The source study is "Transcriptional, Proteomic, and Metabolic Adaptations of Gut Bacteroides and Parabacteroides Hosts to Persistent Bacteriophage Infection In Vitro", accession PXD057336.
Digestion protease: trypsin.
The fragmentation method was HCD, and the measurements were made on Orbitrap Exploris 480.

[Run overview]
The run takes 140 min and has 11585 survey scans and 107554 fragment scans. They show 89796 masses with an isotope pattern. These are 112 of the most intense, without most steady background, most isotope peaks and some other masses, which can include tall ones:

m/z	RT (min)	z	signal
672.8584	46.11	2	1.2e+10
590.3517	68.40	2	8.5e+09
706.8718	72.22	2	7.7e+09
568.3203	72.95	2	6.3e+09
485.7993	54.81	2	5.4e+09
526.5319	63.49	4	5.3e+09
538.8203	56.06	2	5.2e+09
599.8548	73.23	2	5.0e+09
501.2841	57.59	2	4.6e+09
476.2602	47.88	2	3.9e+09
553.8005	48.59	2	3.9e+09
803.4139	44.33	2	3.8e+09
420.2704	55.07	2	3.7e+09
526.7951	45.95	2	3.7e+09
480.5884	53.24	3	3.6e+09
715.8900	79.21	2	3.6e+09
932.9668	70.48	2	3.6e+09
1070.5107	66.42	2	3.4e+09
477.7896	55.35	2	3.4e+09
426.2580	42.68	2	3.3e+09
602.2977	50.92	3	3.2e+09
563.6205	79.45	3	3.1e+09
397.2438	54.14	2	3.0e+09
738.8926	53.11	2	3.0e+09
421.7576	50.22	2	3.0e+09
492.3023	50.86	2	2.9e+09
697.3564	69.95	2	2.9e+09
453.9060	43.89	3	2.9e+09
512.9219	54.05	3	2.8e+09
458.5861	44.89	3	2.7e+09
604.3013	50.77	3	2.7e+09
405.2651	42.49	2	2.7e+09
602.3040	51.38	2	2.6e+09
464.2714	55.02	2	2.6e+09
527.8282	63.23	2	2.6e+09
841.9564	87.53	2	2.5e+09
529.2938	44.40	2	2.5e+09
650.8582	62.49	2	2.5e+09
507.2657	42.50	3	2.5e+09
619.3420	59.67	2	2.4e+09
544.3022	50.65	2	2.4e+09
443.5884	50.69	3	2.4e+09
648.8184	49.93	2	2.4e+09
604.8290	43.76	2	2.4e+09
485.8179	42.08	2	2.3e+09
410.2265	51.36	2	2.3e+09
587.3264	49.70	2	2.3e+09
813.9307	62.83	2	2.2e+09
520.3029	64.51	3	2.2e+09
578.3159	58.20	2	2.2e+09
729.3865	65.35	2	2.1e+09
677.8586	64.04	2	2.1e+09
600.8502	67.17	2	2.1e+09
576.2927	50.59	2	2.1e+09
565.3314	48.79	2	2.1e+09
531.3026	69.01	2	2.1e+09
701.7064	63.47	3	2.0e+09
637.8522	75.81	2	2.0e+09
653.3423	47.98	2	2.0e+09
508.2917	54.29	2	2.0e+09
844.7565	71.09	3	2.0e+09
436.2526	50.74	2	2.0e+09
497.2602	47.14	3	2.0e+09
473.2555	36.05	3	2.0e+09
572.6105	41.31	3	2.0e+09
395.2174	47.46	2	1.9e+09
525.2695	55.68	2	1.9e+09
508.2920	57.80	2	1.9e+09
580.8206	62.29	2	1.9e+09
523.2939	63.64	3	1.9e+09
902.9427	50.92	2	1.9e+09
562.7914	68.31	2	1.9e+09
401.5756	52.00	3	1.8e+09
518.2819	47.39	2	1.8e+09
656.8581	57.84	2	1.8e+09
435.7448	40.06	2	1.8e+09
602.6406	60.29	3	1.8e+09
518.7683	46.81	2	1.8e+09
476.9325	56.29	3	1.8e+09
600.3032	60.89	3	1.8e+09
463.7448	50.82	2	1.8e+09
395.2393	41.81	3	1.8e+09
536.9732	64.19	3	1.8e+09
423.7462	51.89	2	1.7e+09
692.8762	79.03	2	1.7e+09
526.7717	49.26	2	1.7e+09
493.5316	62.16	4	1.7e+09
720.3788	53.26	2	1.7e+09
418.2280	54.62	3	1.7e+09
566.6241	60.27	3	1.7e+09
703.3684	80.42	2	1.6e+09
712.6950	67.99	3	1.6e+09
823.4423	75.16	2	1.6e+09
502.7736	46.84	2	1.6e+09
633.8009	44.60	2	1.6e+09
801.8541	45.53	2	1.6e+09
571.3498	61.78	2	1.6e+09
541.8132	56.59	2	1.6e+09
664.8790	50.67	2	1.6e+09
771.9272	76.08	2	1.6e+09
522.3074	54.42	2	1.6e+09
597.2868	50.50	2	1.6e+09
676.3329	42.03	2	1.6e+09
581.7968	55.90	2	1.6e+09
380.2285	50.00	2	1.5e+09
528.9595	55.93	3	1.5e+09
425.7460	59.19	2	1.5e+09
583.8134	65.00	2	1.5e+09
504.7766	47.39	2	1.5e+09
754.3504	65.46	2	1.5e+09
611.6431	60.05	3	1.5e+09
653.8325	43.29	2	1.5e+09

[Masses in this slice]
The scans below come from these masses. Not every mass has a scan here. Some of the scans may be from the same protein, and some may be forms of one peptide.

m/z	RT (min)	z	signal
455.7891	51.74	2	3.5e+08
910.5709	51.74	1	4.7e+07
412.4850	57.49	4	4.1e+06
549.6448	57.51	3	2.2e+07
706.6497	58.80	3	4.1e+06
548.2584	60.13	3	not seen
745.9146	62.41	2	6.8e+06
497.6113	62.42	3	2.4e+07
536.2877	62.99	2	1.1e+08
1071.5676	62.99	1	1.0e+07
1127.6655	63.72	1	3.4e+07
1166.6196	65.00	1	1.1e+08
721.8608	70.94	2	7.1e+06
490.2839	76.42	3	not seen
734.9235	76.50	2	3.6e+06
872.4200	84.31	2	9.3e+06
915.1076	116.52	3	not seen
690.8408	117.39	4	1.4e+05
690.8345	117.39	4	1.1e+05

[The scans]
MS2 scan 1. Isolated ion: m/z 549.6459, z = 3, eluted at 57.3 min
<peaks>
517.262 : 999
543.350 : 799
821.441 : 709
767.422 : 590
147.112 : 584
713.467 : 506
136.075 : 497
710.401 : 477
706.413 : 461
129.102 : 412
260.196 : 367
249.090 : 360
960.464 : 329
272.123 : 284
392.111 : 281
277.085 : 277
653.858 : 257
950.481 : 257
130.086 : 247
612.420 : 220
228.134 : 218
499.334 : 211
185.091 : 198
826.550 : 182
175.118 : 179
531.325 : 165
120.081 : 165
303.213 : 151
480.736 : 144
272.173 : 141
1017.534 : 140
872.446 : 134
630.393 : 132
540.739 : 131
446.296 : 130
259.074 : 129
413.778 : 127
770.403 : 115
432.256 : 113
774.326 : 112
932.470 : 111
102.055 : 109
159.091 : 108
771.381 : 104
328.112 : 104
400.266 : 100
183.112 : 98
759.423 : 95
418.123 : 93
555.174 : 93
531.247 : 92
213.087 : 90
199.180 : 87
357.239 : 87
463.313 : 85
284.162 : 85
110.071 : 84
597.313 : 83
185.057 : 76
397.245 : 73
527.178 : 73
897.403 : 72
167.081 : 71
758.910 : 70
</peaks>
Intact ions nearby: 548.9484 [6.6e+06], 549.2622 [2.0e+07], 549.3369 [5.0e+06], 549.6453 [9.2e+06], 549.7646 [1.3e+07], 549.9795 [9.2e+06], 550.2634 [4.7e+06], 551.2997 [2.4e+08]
Marked peaks: 175.118: y(1) +R | 303.213: y(2) +K | 432.256: y(3) +E | 531.325: y(4) +V | 630.393: y(5) +V | 597.313: y(9)^2+ | 653.858: y(10)^2+ +I | 710.401: y(11)^2+ +I | 767.422: y(12)^2+ +N | 228.134: b(2) +LN | 1017.534: b(8) | 758.910: y(12)-NH3^2+ | 102.055: Imm-E | 136.075: Imm-Y
Interpretation: LNIIRDYEVVEKR (very strong, 99%)
Another precursor seems to contribute: M(ox)EDYPSVLK, charge 2, m/z 549.26; its peaks: 147.112: y(1) | 260.196: y(2) | 277.085: b(2) | 392.111: b(3) | 446.296: y(4) | 543.350: y(5) | 555.174: b(4) | 706.413: y(6) | 821.441: y(7) | 950.481: y(8)

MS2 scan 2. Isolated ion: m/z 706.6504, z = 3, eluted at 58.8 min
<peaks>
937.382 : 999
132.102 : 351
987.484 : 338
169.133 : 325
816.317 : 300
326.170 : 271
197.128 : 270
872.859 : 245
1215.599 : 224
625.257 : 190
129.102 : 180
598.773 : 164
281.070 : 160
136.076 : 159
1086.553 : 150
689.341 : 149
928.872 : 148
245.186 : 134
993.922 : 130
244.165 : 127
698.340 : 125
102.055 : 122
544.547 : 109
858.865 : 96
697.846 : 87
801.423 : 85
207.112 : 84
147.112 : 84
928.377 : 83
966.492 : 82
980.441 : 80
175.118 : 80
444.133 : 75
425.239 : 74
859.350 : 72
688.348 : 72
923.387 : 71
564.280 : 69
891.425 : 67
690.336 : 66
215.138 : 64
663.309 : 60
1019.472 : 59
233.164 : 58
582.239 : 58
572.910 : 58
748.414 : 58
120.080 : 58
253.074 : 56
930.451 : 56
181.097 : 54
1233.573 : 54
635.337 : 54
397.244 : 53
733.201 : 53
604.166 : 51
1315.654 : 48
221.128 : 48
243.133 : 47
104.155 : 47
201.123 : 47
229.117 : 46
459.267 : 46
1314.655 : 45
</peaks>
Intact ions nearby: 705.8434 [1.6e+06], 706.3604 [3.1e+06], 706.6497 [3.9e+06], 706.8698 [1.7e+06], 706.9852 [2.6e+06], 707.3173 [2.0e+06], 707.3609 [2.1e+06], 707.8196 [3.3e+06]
Marked peaks: 132.102: y(1) +I | 245.186: y(2) +I | 281.070: b(2) +C(pyrocam)H | 444.133: b(3) +Y | 604.166: b(4) +C(cam) | 733.201: b(5) +E | 816.317: b(12)^2+ | 872.859: b(13)^2+ +I | 937.382: b(14)^2+ +E | 993.922: b(15)^2+ +I | 928.377: b(14)-H2O^2+ | 928.872: b(14)-NH3^2+ | 253.074: a(2) | 102.055: Imm-E | 136.076: Imm-Y
Interpretation: C(pyrocam)HYC(cam)EKEQNRNEIEII (moderate, 75%) / something unlisted (very weak, 25%)

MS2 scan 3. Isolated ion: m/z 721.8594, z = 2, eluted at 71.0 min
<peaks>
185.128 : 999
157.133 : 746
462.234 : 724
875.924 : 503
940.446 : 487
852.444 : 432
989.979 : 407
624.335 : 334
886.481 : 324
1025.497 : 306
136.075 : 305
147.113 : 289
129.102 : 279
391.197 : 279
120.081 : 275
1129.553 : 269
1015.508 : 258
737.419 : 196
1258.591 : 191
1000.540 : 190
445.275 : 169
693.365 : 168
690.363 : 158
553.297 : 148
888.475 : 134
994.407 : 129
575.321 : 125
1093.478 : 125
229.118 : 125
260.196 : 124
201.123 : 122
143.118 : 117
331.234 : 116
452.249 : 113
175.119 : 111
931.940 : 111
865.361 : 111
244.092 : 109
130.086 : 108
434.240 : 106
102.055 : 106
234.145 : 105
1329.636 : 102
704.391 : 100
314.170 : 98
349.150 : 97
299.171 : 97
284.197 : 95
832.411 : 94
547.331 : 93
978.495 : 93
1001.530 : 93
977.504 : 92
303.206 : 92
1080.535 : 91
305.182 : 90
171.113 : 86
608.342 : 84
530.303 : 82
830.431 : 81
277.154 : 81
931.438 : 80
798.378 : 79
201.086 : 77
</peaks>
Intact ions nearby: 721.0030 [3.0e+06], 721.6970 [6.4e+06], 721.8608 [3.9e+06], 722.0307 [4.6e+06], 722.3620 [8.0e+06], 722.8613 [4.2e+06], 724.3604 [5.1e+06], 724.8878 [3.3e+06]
Marked peaks: 147.113: y(1) +K | 234.145: y(2) +S | 305.182: y(3) +A | 452.249: y(4) +F | 553.297: y(5) +T | 624.335: y(6) +A | 737.419: y(7) +I | 852.444: y(8) +D | 1015.508: y(9) +Y | 1129.553: y(10) +N | 1258.591: y(11) +E | 1329.636: y(12) +A | 185.128: b(2) +LA | 314.170: b(3) +E | 129.102: y(1)-H2O | 130.086: y(1)-NH3 | 434.240: y(4)-H2O | 157.133: a(2) | 201.086: int. AE | 201.123: int. DI-CO | 229.118: int. DI | 244.092: int. EN | 391.197: int. ATFA | 102.055: Imm-E | 120.081: Imm-F | 136.075: Imm-Y
Interpretation: LAENYDIATFASK (very strong, 99%)

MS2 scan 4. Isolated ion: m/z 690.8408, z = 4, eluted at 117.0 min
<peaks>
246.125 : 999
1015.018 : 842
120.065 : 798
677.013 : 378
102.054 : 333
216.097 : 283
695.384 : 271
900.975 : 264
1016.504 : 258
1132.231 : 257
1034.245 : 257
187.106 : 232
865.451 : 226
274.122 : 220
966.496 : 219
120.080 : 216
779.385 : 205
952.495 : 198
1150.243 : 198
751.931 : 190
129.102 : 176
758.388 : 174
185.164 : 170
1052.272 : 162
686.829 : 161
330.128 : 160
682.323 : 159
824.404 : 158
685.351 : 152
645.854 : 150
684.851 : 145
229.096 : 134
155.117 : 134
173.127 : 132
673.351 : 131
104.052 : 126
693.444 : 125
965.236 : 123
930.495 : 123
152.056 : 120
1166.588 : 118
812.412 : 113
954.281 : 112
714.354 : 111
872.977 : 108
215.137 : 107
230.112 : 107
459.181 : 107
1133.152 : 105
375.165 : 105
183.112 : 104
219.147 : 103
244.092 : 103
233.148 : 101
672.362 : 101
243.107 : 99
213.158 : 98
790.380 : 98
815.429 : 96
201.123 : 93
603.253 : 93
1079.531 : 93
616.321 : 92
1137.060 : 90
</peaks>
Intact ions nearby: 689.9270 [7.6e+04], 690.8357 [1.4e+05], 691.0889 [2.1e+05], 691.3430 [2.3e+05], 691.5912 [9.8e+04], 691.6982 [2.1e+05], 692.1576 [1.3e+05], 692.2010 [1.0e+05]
Marked peaks: 790.380: y(6) | 616.321: y(10)^2+ | 684.851: y(11)^2+ +H | 758.388: y(12)^2+ +F | 865.451: y(14)^2+ +TL | 900.975: y(15)^2+ +A | 966.496: y(16)^2+ +M | 1015.018: y(17)^2+ +P | 677.013: y(17)^3+ | 1079.531: y(18)^2+ +E | 274.122: b(2) +C(cam)I | 375.165: b(3) +T | 603.253: b(5) +NN | 246.125: a(2) | 459.181: int. TNNE | 102.054: Imm-E | 104.052: Imm-M | 120.080: Imm-F | 685.351: y(11)^2+ isotope
Interpretation: C(cam)ITNNEPMATLFHVVDKENC(cam)VIR (strong, 90%)

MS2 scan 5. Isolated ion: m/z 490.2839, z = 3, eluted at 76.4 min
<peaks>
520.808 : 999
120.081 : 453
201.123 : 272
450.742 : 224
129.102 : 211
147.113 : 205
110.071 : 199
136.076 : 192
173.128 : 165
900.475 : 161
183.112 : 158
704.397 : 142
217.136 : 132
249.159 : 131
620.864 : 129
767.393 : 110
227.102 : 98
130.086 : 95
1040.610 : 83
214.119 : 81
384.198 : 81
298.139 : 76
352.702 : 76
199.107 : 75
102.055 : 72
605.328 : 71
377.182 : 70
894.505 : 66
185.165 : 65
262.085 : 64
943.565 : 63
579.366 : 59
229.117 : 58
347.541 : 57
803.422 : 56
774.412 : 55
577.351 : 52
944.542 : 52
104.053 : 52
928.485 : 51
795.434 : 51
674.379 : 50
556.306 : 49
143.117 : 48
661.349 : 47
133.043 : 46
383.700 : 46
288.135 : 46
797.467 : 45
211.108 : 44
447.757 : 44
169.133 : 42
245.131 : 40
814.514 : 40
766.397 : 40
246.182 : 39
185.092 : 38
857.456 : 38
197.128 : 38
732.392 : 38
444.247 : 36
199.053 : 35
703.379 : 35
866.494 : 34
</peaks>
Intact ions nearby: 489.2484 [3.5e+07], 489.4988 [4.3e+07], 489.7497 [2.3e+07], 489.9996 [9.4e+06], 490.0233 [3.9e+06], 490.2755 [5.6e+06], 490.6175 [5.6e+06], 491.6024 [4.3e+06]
Marked peaks: 147.113: y(1) +K | 246.182: y(2) +V | 814.514: y(7) | 943.565: y(8) +E | 1040.610: y(9) +P | 520.808: y(9)^2+ | 577.351: y(10)^2+ +L | 620.864: y(11)^2+ +S | 229.117: b(2) +EV | 129.102: y(1)-H2O | 130.086: y(1)-NH3 | 211.108: b(2)-H2O | 298.139: b(3)-H2O | 102.055: a(1) | 201.123: a(2)
Interpretation: EVSLPEELRGIVK (very strong, 99%)

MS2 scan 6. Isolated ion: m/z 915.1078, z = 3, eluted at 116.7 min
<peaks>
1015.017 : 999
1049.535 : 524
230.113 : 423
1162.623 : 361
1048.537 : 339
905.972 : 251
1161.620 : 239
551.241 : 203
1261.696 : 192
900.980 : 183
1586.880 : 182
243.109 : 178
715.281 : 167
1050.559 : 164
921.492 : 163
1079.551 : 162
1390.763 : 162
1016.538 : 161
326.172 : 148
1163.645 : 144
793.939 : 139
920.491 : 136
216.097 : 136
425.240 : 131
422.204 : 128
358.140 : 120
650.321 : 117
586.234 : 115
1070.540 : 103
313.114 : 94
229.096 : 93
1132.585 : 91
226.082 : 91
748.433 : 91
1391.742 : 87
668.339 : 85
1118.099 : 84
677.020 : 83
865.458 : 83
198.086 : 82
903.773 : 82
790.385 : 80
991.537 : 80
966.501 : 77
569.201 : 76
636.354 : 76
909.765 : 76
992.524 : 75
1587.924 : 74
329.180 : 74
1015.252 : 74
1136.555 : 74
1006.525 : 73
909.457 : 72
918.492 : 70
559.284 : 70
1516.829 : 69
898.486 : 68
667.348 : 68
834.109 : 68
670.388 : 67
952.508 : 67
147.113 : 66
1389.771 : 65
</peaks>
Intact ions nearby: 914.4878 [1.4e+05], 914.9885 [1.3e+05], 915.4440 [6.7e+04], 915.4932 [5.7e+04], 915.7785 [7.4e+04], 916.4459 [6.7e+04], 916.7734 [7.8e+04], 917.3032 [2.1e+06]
Marked peaks: 790.385: y(6) | 918.492: y(7) +K | 1132.585: y(9) +VD | 865.458: y(14)^2+ | 900.980: y(15)^2+ +A | 966.501: y(16)^2+ +M | 1015.017: y(17)^2+ +P | 1079.551: y(18)^2+ +E | 1136.555: y(19)^2+ +N | 358.140: b(3) +C(pyrocam)IT | 586.234: b(5) +NN | 715.281: b(6) +E | 1006.525: y(17)-NH3^2+ | 1070.540: y(18)-H2O^2+ | 569.201: b(5)-NH3
Interpretation: C(pyrocam)ITNNEPMATLFHVVDKENC(cam)VIR (weak, 40%) / something unlisted (weak, 60%)

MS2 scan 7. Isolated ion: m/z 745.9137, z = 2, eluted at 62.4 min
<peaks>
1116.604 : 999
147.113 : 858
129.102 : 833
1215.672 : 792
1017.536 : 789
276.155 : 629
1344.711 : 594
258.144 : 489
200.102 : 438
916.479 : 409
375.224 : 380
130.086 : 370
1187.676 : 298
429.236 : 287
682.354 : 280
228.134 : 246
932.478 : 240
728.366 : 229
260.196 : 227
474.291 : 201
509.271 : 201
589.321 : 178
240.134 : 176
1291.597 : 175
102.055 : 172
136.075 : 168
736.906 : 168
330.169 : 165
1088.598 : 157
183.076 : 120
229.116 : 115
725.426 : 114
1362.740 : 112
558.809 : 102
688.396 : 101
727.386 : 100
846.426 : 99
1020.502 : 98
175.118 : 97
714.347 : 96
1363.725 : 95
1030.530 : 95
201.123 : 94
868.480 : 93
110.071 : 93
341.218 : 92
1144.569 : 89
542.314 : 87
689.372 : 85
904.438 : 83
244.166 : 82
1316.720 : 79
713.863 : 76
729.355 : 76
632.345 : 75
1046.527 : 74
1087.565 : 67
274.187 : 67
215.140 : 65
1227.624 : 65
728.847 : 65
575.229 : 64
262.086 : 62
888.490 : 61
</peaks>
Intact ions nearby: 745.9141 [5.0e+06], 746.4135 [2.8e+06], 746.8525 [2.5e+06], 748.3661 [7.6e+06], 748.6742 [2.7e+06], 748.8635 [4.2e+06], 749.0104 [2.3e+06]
Compared with scan 1, this peptide measures about 156.10 Da lighter. Recurring here: that scan's b(2) and b(8). Shifted by that mass, divided by the ion's charge: scan 1's y(2) to 147.113 (y(1) here), y(3) to 276.155 (y(2) here), y(4) to 375.224 (y(3) here), y(5) to 474.291 (y(4) here), y(11)^2+ to 632.345 (y(10)^2+ here).
Marked peaks: 147.113: y(1) +K | 276.155: y(2) +E | 375.224: y(3) +V | 474.291: y(4) +V | 632.345: y(10)^2+ | 689.372: y(11)^2+ +N | 228.134: b(2) +LN | 341.218: b(3) +I | 725.426: b(6) +IRD | 888.490: b(7) +Y | 1017.536: b(8) +E | 509.271: b(8)^2+ | 1116.604: b(9) +V | 558.809: b(9)^2+ | 1215.672: b(10) +V | 1344.711: b(11) +E | 129.102: y(1)-H2O | 130.086: y(1)-NH3 | 258.144: y(2)-H2O | 1020.502: y(8)-NH3 | 1187.676: a(10) | 1316.720: a(11) | 736.906: p-H2O^2+ | 201.123: int. EV-CO | 229.116: int. EV | 102.055: Imm-E | 136.075: Imm-Y
Interpretation: LNIIRDYEVVEK (very strong, 99%)
Another precursor seems to contribute: AQM(ox)NNPMVDVDLK, charge 2, m/z 745.85; its peaks: 200.102: b(2) | 260.196: y(2) | 589.321: y(5) | 916.479: y(8) | 1144.569: y(10) | 1291.597: y(11)

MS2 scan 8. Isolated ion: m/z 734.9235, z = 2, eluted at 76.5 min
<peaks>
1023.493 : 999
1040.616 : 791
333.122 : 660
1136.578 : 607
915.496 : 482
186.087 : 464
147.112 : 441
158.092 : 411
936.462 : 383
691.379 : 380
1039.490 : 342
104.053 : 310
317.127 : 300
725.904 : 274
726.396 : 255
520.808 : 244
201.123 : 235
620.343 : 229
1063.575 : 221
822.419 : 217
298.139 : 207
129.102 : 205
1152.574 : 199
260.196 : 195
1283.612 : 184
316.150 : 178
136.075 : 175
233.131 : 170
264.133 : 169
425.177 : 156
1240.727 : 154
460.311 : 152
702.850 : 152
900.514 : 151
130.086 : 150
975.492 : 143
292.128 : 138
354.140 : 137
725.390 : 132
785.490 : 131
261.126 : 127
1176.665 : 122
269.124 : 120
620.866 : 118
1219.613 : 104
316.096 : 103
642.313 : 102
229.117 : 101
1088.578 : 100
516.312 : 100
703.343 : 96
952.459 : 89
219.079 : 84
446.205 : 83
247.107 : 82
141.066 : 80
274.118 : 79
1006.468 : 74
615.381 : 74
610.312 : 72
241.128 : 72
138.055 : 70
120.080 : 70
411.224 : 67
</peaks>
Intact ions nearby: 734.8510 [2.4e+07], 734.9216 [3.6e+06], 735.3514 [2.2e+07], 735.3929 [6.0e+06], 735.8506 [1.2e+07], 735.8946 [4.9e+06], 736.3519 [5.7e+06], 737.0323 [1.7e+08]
The same neutral mass as scan 5, at another charge and at about the same time. Shared peaks include scan 5's b(2), y(1), y(9), y(9)^2+ and y(11)^2+.
Marked peaks: 147.112: y(1) +K | 1040.616: y(9) | 520.808: y(9)^2+ | 1240.727: y(11) +SL | 620.866: y(11)^2+ | 229.117: b(2) +EV | 316.150: b(3) +S | 129.102: y(1)-H2O | 130.086: y(1)-NH3 | 298.139: b(3)-H2O | 411.224: b(4)-H2O | 201.123: a(2)
Interpretation: EVSLPEELRGIVK (strong, 90%)
Another precursor seems to contribute: NAM(ox)LSNMAC(cam)SLIK, charge 2, m/z 734.85; its peaks: 186.087: b(2) | 260.196: y(2) | 333.122: b(3) | 446.205: b(4) | 460.311: y(4) | 620.343: y(5) | 691.379: y(6) | 822.419: y(7) | 936.462: y(8) | 1023.493: y(9) | 1136.578: y(10) | 1283.612: y(11)

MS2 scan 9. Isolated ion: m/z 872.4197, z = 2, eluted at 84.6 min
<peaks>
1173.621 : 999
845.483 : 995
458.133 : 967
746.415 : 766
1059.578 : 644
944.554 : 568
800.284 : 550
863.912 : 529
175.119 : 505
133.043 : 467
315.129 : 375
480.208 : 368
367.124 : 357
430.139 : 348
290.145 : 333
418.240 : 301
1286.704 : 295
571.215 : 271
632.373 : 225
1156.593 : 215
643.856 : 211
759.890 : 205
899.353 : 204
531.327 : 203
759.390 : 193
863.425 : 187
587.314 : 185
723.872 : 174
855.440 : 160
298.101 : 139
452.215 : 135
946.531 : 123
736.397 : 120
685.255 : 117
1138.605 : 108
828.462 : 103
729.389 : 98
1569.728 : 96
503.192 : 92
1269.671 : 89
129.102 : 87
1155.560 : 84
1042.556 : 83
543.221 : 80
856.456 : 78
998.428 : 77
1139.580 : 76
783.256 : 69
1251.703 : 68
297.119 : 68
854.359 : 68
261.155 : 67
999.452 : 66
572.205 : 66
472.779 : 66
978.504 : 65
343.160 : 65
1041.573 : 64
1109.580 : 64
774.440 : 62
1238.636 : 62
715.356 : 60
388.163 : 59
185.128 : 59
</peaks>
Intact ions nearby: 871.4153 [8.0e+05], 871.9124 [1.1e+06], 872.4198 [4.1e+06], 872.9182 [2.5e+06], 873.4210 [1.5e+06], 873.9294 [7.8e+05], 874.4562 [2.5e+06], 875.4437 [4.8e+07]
Marked peaks: no ion series assigned
Interpretation: unidentified

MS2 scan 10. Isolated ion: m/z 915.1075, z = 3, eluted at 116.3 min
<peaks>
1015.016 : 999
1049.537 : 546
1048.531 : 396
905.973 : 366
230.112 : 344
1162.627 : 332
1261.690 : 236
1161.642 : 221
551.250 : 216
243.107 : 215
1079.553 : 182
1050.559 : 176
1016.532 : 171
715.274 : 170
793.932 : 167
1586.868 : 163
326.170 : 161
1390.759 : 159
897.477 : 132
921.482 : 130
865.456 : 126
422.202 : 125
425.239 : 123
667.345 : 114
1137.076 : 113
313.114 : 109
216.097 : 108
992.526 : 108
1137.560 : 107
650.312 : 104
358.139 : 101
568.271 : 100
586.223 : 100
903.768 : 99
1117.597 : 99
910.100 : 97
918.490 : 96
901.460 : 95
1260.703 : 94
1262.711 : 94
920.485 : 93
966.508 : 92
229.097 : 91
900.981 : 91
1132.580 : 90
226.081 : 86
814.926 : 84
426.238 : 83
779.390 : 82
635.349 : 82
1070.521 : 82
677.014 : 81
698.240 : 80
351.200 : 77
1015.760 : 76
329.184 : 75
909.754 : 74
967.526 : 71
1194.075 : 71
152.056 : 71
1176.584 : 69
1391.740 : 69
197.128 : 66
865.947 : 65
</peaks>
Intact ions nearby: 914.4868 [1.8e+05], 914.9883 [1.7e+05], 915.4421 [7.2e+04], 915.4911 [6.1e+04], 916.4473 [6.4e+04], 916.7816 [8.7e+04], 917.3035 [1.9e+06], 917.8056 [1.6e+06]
Marked peaks: 918.490: y(7) | 1132.580: y(9) +VD | 814.926: y(13)^2+ | 865.456: y(14)^2+ +T | 900.981: y(15)^2+ +A | 966.508: y(16)^2+ +M | 1015.016: y(17)^2+ +P | 1079.553: y(18)^2+ +E | 358.139: b(3) +C(pyrocam)IT | 586.223: b(5) +NN | 715.274: b(6) +E | 901.460: y(7)-NH3 | 1070.521: y(18)-H2O^2+ | 698.240: b(6)-NH3 | 229.097: a(2) | 329.184: int. ITN
Interpretation: C(pyrocam)ITNNEPMATLFHVVDKENC(cam)VIR (very weak, 35%) / something unlisted (moderate, 65%)

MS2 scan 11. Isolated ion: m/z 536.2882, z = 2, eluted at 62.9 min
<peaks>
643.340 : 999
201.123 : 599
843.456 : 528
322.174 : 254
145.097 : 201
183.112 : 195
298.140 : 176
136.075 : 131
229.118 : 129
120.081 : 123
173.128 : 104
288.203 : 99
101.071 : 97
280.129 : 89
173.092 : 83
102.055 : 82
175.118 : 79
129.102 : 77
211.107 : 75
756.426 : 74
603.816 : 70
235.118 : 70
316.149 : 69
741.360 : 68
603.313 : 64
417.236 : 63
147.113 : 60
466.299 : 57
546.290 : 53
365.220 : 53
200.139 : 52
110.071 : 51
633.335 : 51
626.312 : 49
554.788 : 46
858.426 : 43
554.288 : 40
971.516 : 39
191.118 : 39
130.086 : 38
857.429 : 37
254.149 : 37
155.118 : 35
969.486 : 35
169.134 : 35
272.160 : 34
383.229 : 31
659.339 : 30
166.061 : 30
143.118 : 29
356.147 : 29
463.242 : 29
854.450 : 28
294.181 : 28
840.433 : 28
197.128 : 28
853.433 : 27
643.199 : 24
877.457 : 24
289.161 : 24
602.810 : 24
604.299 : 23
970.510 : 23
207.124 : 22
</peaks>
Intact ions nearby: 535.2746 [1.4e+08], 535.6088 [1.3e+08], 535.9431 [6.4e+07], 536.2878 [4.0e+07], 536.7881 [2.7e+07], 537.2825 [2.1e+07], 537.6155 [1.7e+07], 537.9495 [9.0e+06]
Against scan 5, this peptide measures about 397.27 Da lighter. Shared peaks include that scan's b(2). Shifted by that mass, divided by the ion's charge: scan 5's y(8) to 546.290 (y(4) here), y(9) to 643.340 (y(5) here), y(9)^2+ to 322.174 (y(5)^2+ here).
Marked peaks: 175.118: y(1) +R | 288.203: y(2) +L | 546.290: y(4) +EE | 643.340: y(5) +P | 322.174: y(5)^2+ | 756.426: y(6) +L | 843.456: y(7) +S | 229.118: b(2) +EV | 316.149: b(3) +S | 626.312: y(5)-NH3 | 211.107: b(2)-H2O | 298.140: b(3)-H2O | 102.055: a(1) | 201.123: a(2) | 356.147: int. PEE
Interpretation: EVSLPEELR (very strong, 99%)

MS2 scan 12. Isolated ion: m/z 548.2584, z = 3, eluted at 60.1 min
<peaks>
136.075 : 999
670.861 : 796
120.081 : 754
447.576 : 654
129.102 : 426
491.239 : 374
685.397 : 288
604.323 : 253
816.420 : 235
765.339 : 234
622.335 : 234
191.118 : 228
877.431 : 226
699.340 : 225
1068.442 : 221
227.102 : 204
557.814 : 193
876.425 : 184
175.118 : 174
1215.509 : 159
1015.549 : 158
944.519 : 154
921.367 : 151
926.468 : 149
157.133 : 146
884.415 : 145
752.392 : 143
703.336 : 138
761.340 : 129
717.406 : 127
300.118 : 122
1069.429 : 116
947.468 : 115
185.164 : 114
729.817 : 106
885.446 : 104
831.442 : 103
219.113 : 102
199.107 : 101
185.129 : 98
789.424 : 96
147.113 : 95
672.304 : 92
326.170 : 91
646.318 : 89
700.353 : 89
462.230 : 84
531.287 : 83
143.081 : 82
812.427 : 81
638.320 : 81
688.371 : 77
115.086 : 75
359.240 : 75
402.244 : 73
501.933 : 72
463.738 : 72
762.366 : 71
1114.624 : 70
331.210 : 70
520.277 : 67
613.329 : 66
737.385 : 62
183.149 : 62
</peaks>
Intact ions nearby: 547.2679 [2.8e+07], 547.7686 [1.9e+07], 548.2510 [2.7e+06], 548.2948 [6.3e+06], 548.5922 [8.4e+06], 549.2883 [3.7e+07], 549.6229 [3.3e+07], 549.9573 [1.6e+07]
Marked peaks: 175.118: y(1) +R | 402.244: y(3) +IN | 531.287: y(4) +E | 646.318: y(5) +D | 761.340: y(6) +D | 921.367: y(7) +C(cam) | 1068.442: y(8) +F | 1215.509: y(9) +F | 672.304: y(10)^2+ +K | 729.817: y(11)^2+ +D | 765.339: y(12)^2+ +A | 185.129: b(2) +IA | 157.133: a(2) | 462.230: int. ADKF | 120.081: Imm-F
Interpretation: IADKFFC(cam)DDEINR (very strong, 99%)
Another precursor seems to contribute: TERPTNLNLLC(cam)GVR, charge 3, m/z 548.29; its peaks: 331.210: y(3) | 491.239: y(4) | 604.323: y(5) | 699.340: b(6) | 717.406: y(6) | 812.427: b(7) | 831.442: y(7) | 926.468: b(8)

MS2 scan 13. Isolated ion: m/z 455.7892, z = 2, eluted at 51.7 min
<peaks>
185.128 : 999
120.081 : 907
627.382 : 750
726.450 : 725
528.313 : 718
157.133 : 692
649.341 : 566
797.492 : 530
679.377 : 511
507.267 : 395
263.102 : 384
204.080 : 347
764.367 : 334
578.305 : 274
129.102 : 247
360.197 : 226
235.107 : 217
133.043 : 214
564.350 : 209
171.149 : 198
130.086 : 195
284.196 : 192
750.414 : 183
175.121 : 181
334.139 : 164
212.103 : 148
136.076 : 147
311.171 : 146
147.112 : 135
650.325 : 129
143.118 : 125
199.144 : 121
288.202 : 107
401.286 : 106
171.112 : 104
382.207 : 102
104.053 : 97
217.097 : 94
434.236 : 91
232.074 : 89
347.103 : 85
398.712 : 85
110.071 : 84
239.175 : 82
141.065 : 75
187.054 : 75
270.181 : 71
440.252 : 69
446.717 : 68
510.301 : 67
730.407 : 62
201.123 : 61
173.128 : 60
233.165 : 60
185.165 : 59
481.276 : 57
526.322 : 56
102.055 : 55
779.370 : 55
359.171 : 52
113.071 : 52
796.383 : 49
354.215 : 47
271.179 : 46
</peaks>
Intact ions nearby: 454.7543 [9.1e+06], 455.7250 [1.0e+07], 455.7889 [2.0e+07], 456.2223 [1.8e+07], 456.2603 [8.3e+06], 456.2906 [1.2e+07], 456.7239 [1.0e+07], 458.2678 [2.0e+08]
Marked peaks: 147.112: y(1) +K | 528.313: y(5) | 627.382: y(6) +V | 726.450: y(7) +V | 797.492: y(8) +A | 185.128: b(2) +IA | 284.196: b(3) +V | 129.102: y(1)-H2O | 130.086: y(1)-NH3 | 440.252: y(4)-NH3 | 157.133: a(2) | 270.181: int. AVV | 311.171: int. PNV | 382.207: int. VAPN
Interpretation: IAVVAPNVK (very strong, 99%)
Another precursor seems to contribute: C(cam)ADYILR, charge 2, m/z 455.72; its peaks: 175.121: y(1) | 232.074: b(2) | 288.202: y(2) | 347.103: b(3) | 401.286: y(3) | 564.350: y(4) | 679.377: y(5) | 750.414: y(6)

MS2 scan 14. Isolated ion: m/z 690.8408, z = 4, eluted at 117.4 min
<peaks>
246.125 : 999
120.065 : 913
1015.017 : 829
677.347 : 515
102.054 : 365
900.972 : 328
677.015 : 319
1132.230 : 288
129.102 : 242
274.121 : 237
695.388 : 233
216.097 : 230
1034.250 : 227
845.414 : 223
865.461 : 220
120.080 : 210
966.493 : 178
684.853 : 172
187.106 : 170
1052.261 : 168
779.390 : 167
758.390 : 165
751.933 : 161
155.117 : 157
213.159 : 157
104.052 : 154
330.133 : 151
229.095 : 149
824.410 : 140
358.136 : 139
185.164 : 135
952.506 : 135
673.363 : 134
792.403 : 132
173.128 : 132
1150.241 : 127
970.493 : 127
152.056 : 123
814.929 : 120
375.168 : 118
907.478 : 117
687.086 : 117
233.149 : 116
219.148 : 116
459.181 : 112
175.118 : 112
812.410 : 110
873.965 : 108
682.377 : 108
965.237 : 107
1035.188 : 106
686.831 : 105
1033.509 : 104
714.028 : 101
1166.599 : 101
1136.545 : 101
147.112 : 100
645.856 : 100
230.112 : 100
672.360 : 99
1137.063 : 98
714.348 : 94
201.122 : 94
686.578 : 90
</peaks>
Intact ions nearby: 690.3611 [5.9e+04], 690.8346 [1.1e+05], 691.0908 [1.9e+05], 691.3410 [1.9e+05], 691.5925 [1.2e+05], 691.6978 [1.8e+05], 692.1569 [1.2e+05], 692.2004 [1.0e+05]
Same precursor as scan 4 and at about the same time. Recurring here: that scan's b(3), y(11)^2+, y(12)^2+, y(14)^2+, y(15)^2+, y(16)^2+, y(17)^2+ and y(17)^3+.
Marked peaks: 175.118: y(1) +R | 1033.509: y(8) | 684.853: y(11)^2+ +HVV | 758.390: y(12)^2+ +F | 814.929: y(13)^2+ +L | 865.461: y(14)^2+ +T | 900.972: y(15)^2+ +A | 966.493: y(16)^2+ +M | 1015.017: y(17)^2+ +P | 677.015: y(17)^3+ | 274.121: b(2) +C(cam)I | 375.168: b(3) +T | 246.125: a(2) | 686.578: p-NH3^4+ | 358.136: int. NNE | 459.181: int. TNNE | 102.054: Imm-E | 104.052: Imm-M | 120.080: Imm-F | 677.347: y(17)^3+ isotope | 686.831: p-NH3^4+ isotope | 687.086: p-NH3^4+ 2nd isotope
Interpretation: C(cam)ITNNEPMATLFHVVDKENC(cam)VIR (strong, 90%)

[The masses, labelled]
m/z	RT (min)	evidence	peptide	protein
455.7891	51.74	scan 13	IAVVAPNVK	pyrI
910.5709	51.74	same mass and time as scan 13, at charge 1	IAVVAPNVK	pyrI
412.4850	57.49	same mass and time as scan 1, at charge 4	LNIIRDYEVVEKR	pyrI
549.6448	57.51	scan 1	LNIIRDYEVVEKR	pyrI
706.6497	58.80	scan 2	C(pyrocam)HYC(cam)EKEQNRNEIEII (uncertain)	pyrI, if the peptide is right
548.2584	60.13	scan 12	IADKFFC(cam)DDEINR	pyrI
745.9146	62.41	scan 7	LNIIRDYEVVEK	pyrI
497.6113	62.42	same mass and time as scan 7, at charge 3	LNIIRDYEVVEK	pyrI
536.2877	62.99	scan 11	EVSLPEELR	pyrI
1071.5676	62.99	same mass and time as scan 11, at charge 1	EVSLPEELR	pyrI
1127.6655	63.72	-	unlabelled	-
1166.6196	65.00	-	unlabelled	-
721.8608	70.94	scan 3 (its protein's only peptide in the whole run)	LAENYDIATFASK	Hemerythrin HHE cation binding domain protein (A0A139LFW1) (rests on one peptide)
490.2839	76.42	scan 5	EVSLPEELRGIVK	pyrI
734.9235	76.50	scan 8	EVSLPEELRGIVK	pyrI
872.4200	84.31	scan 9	unlabelled	-
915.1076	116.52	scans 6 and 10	C(pyrocam)ITNNEPMATLFHVVDKENC(cam)VIR (only a guess)	pyrI, if the peptide is right
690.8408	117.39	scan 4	C(cam)ITNNEPMATLFHVVDKENC(cam)VIR	pyrI
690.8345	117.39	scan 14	C(cam)ITNNEPMATLFHVVDKENC(cam)VIR	pyrI

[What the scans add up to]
- Scans 1, 4, 5, 7, 8, 11, 12, 13 and 14: 7 peptides of Aspartate carbamoyltransferase regulatory chain (pyrI, A0A139LID5, Bacteroides intestinalis). These scans cover residues 62-109 and 115-137 of its 153 residues. Scans 2, 6 and 10 may belong here too.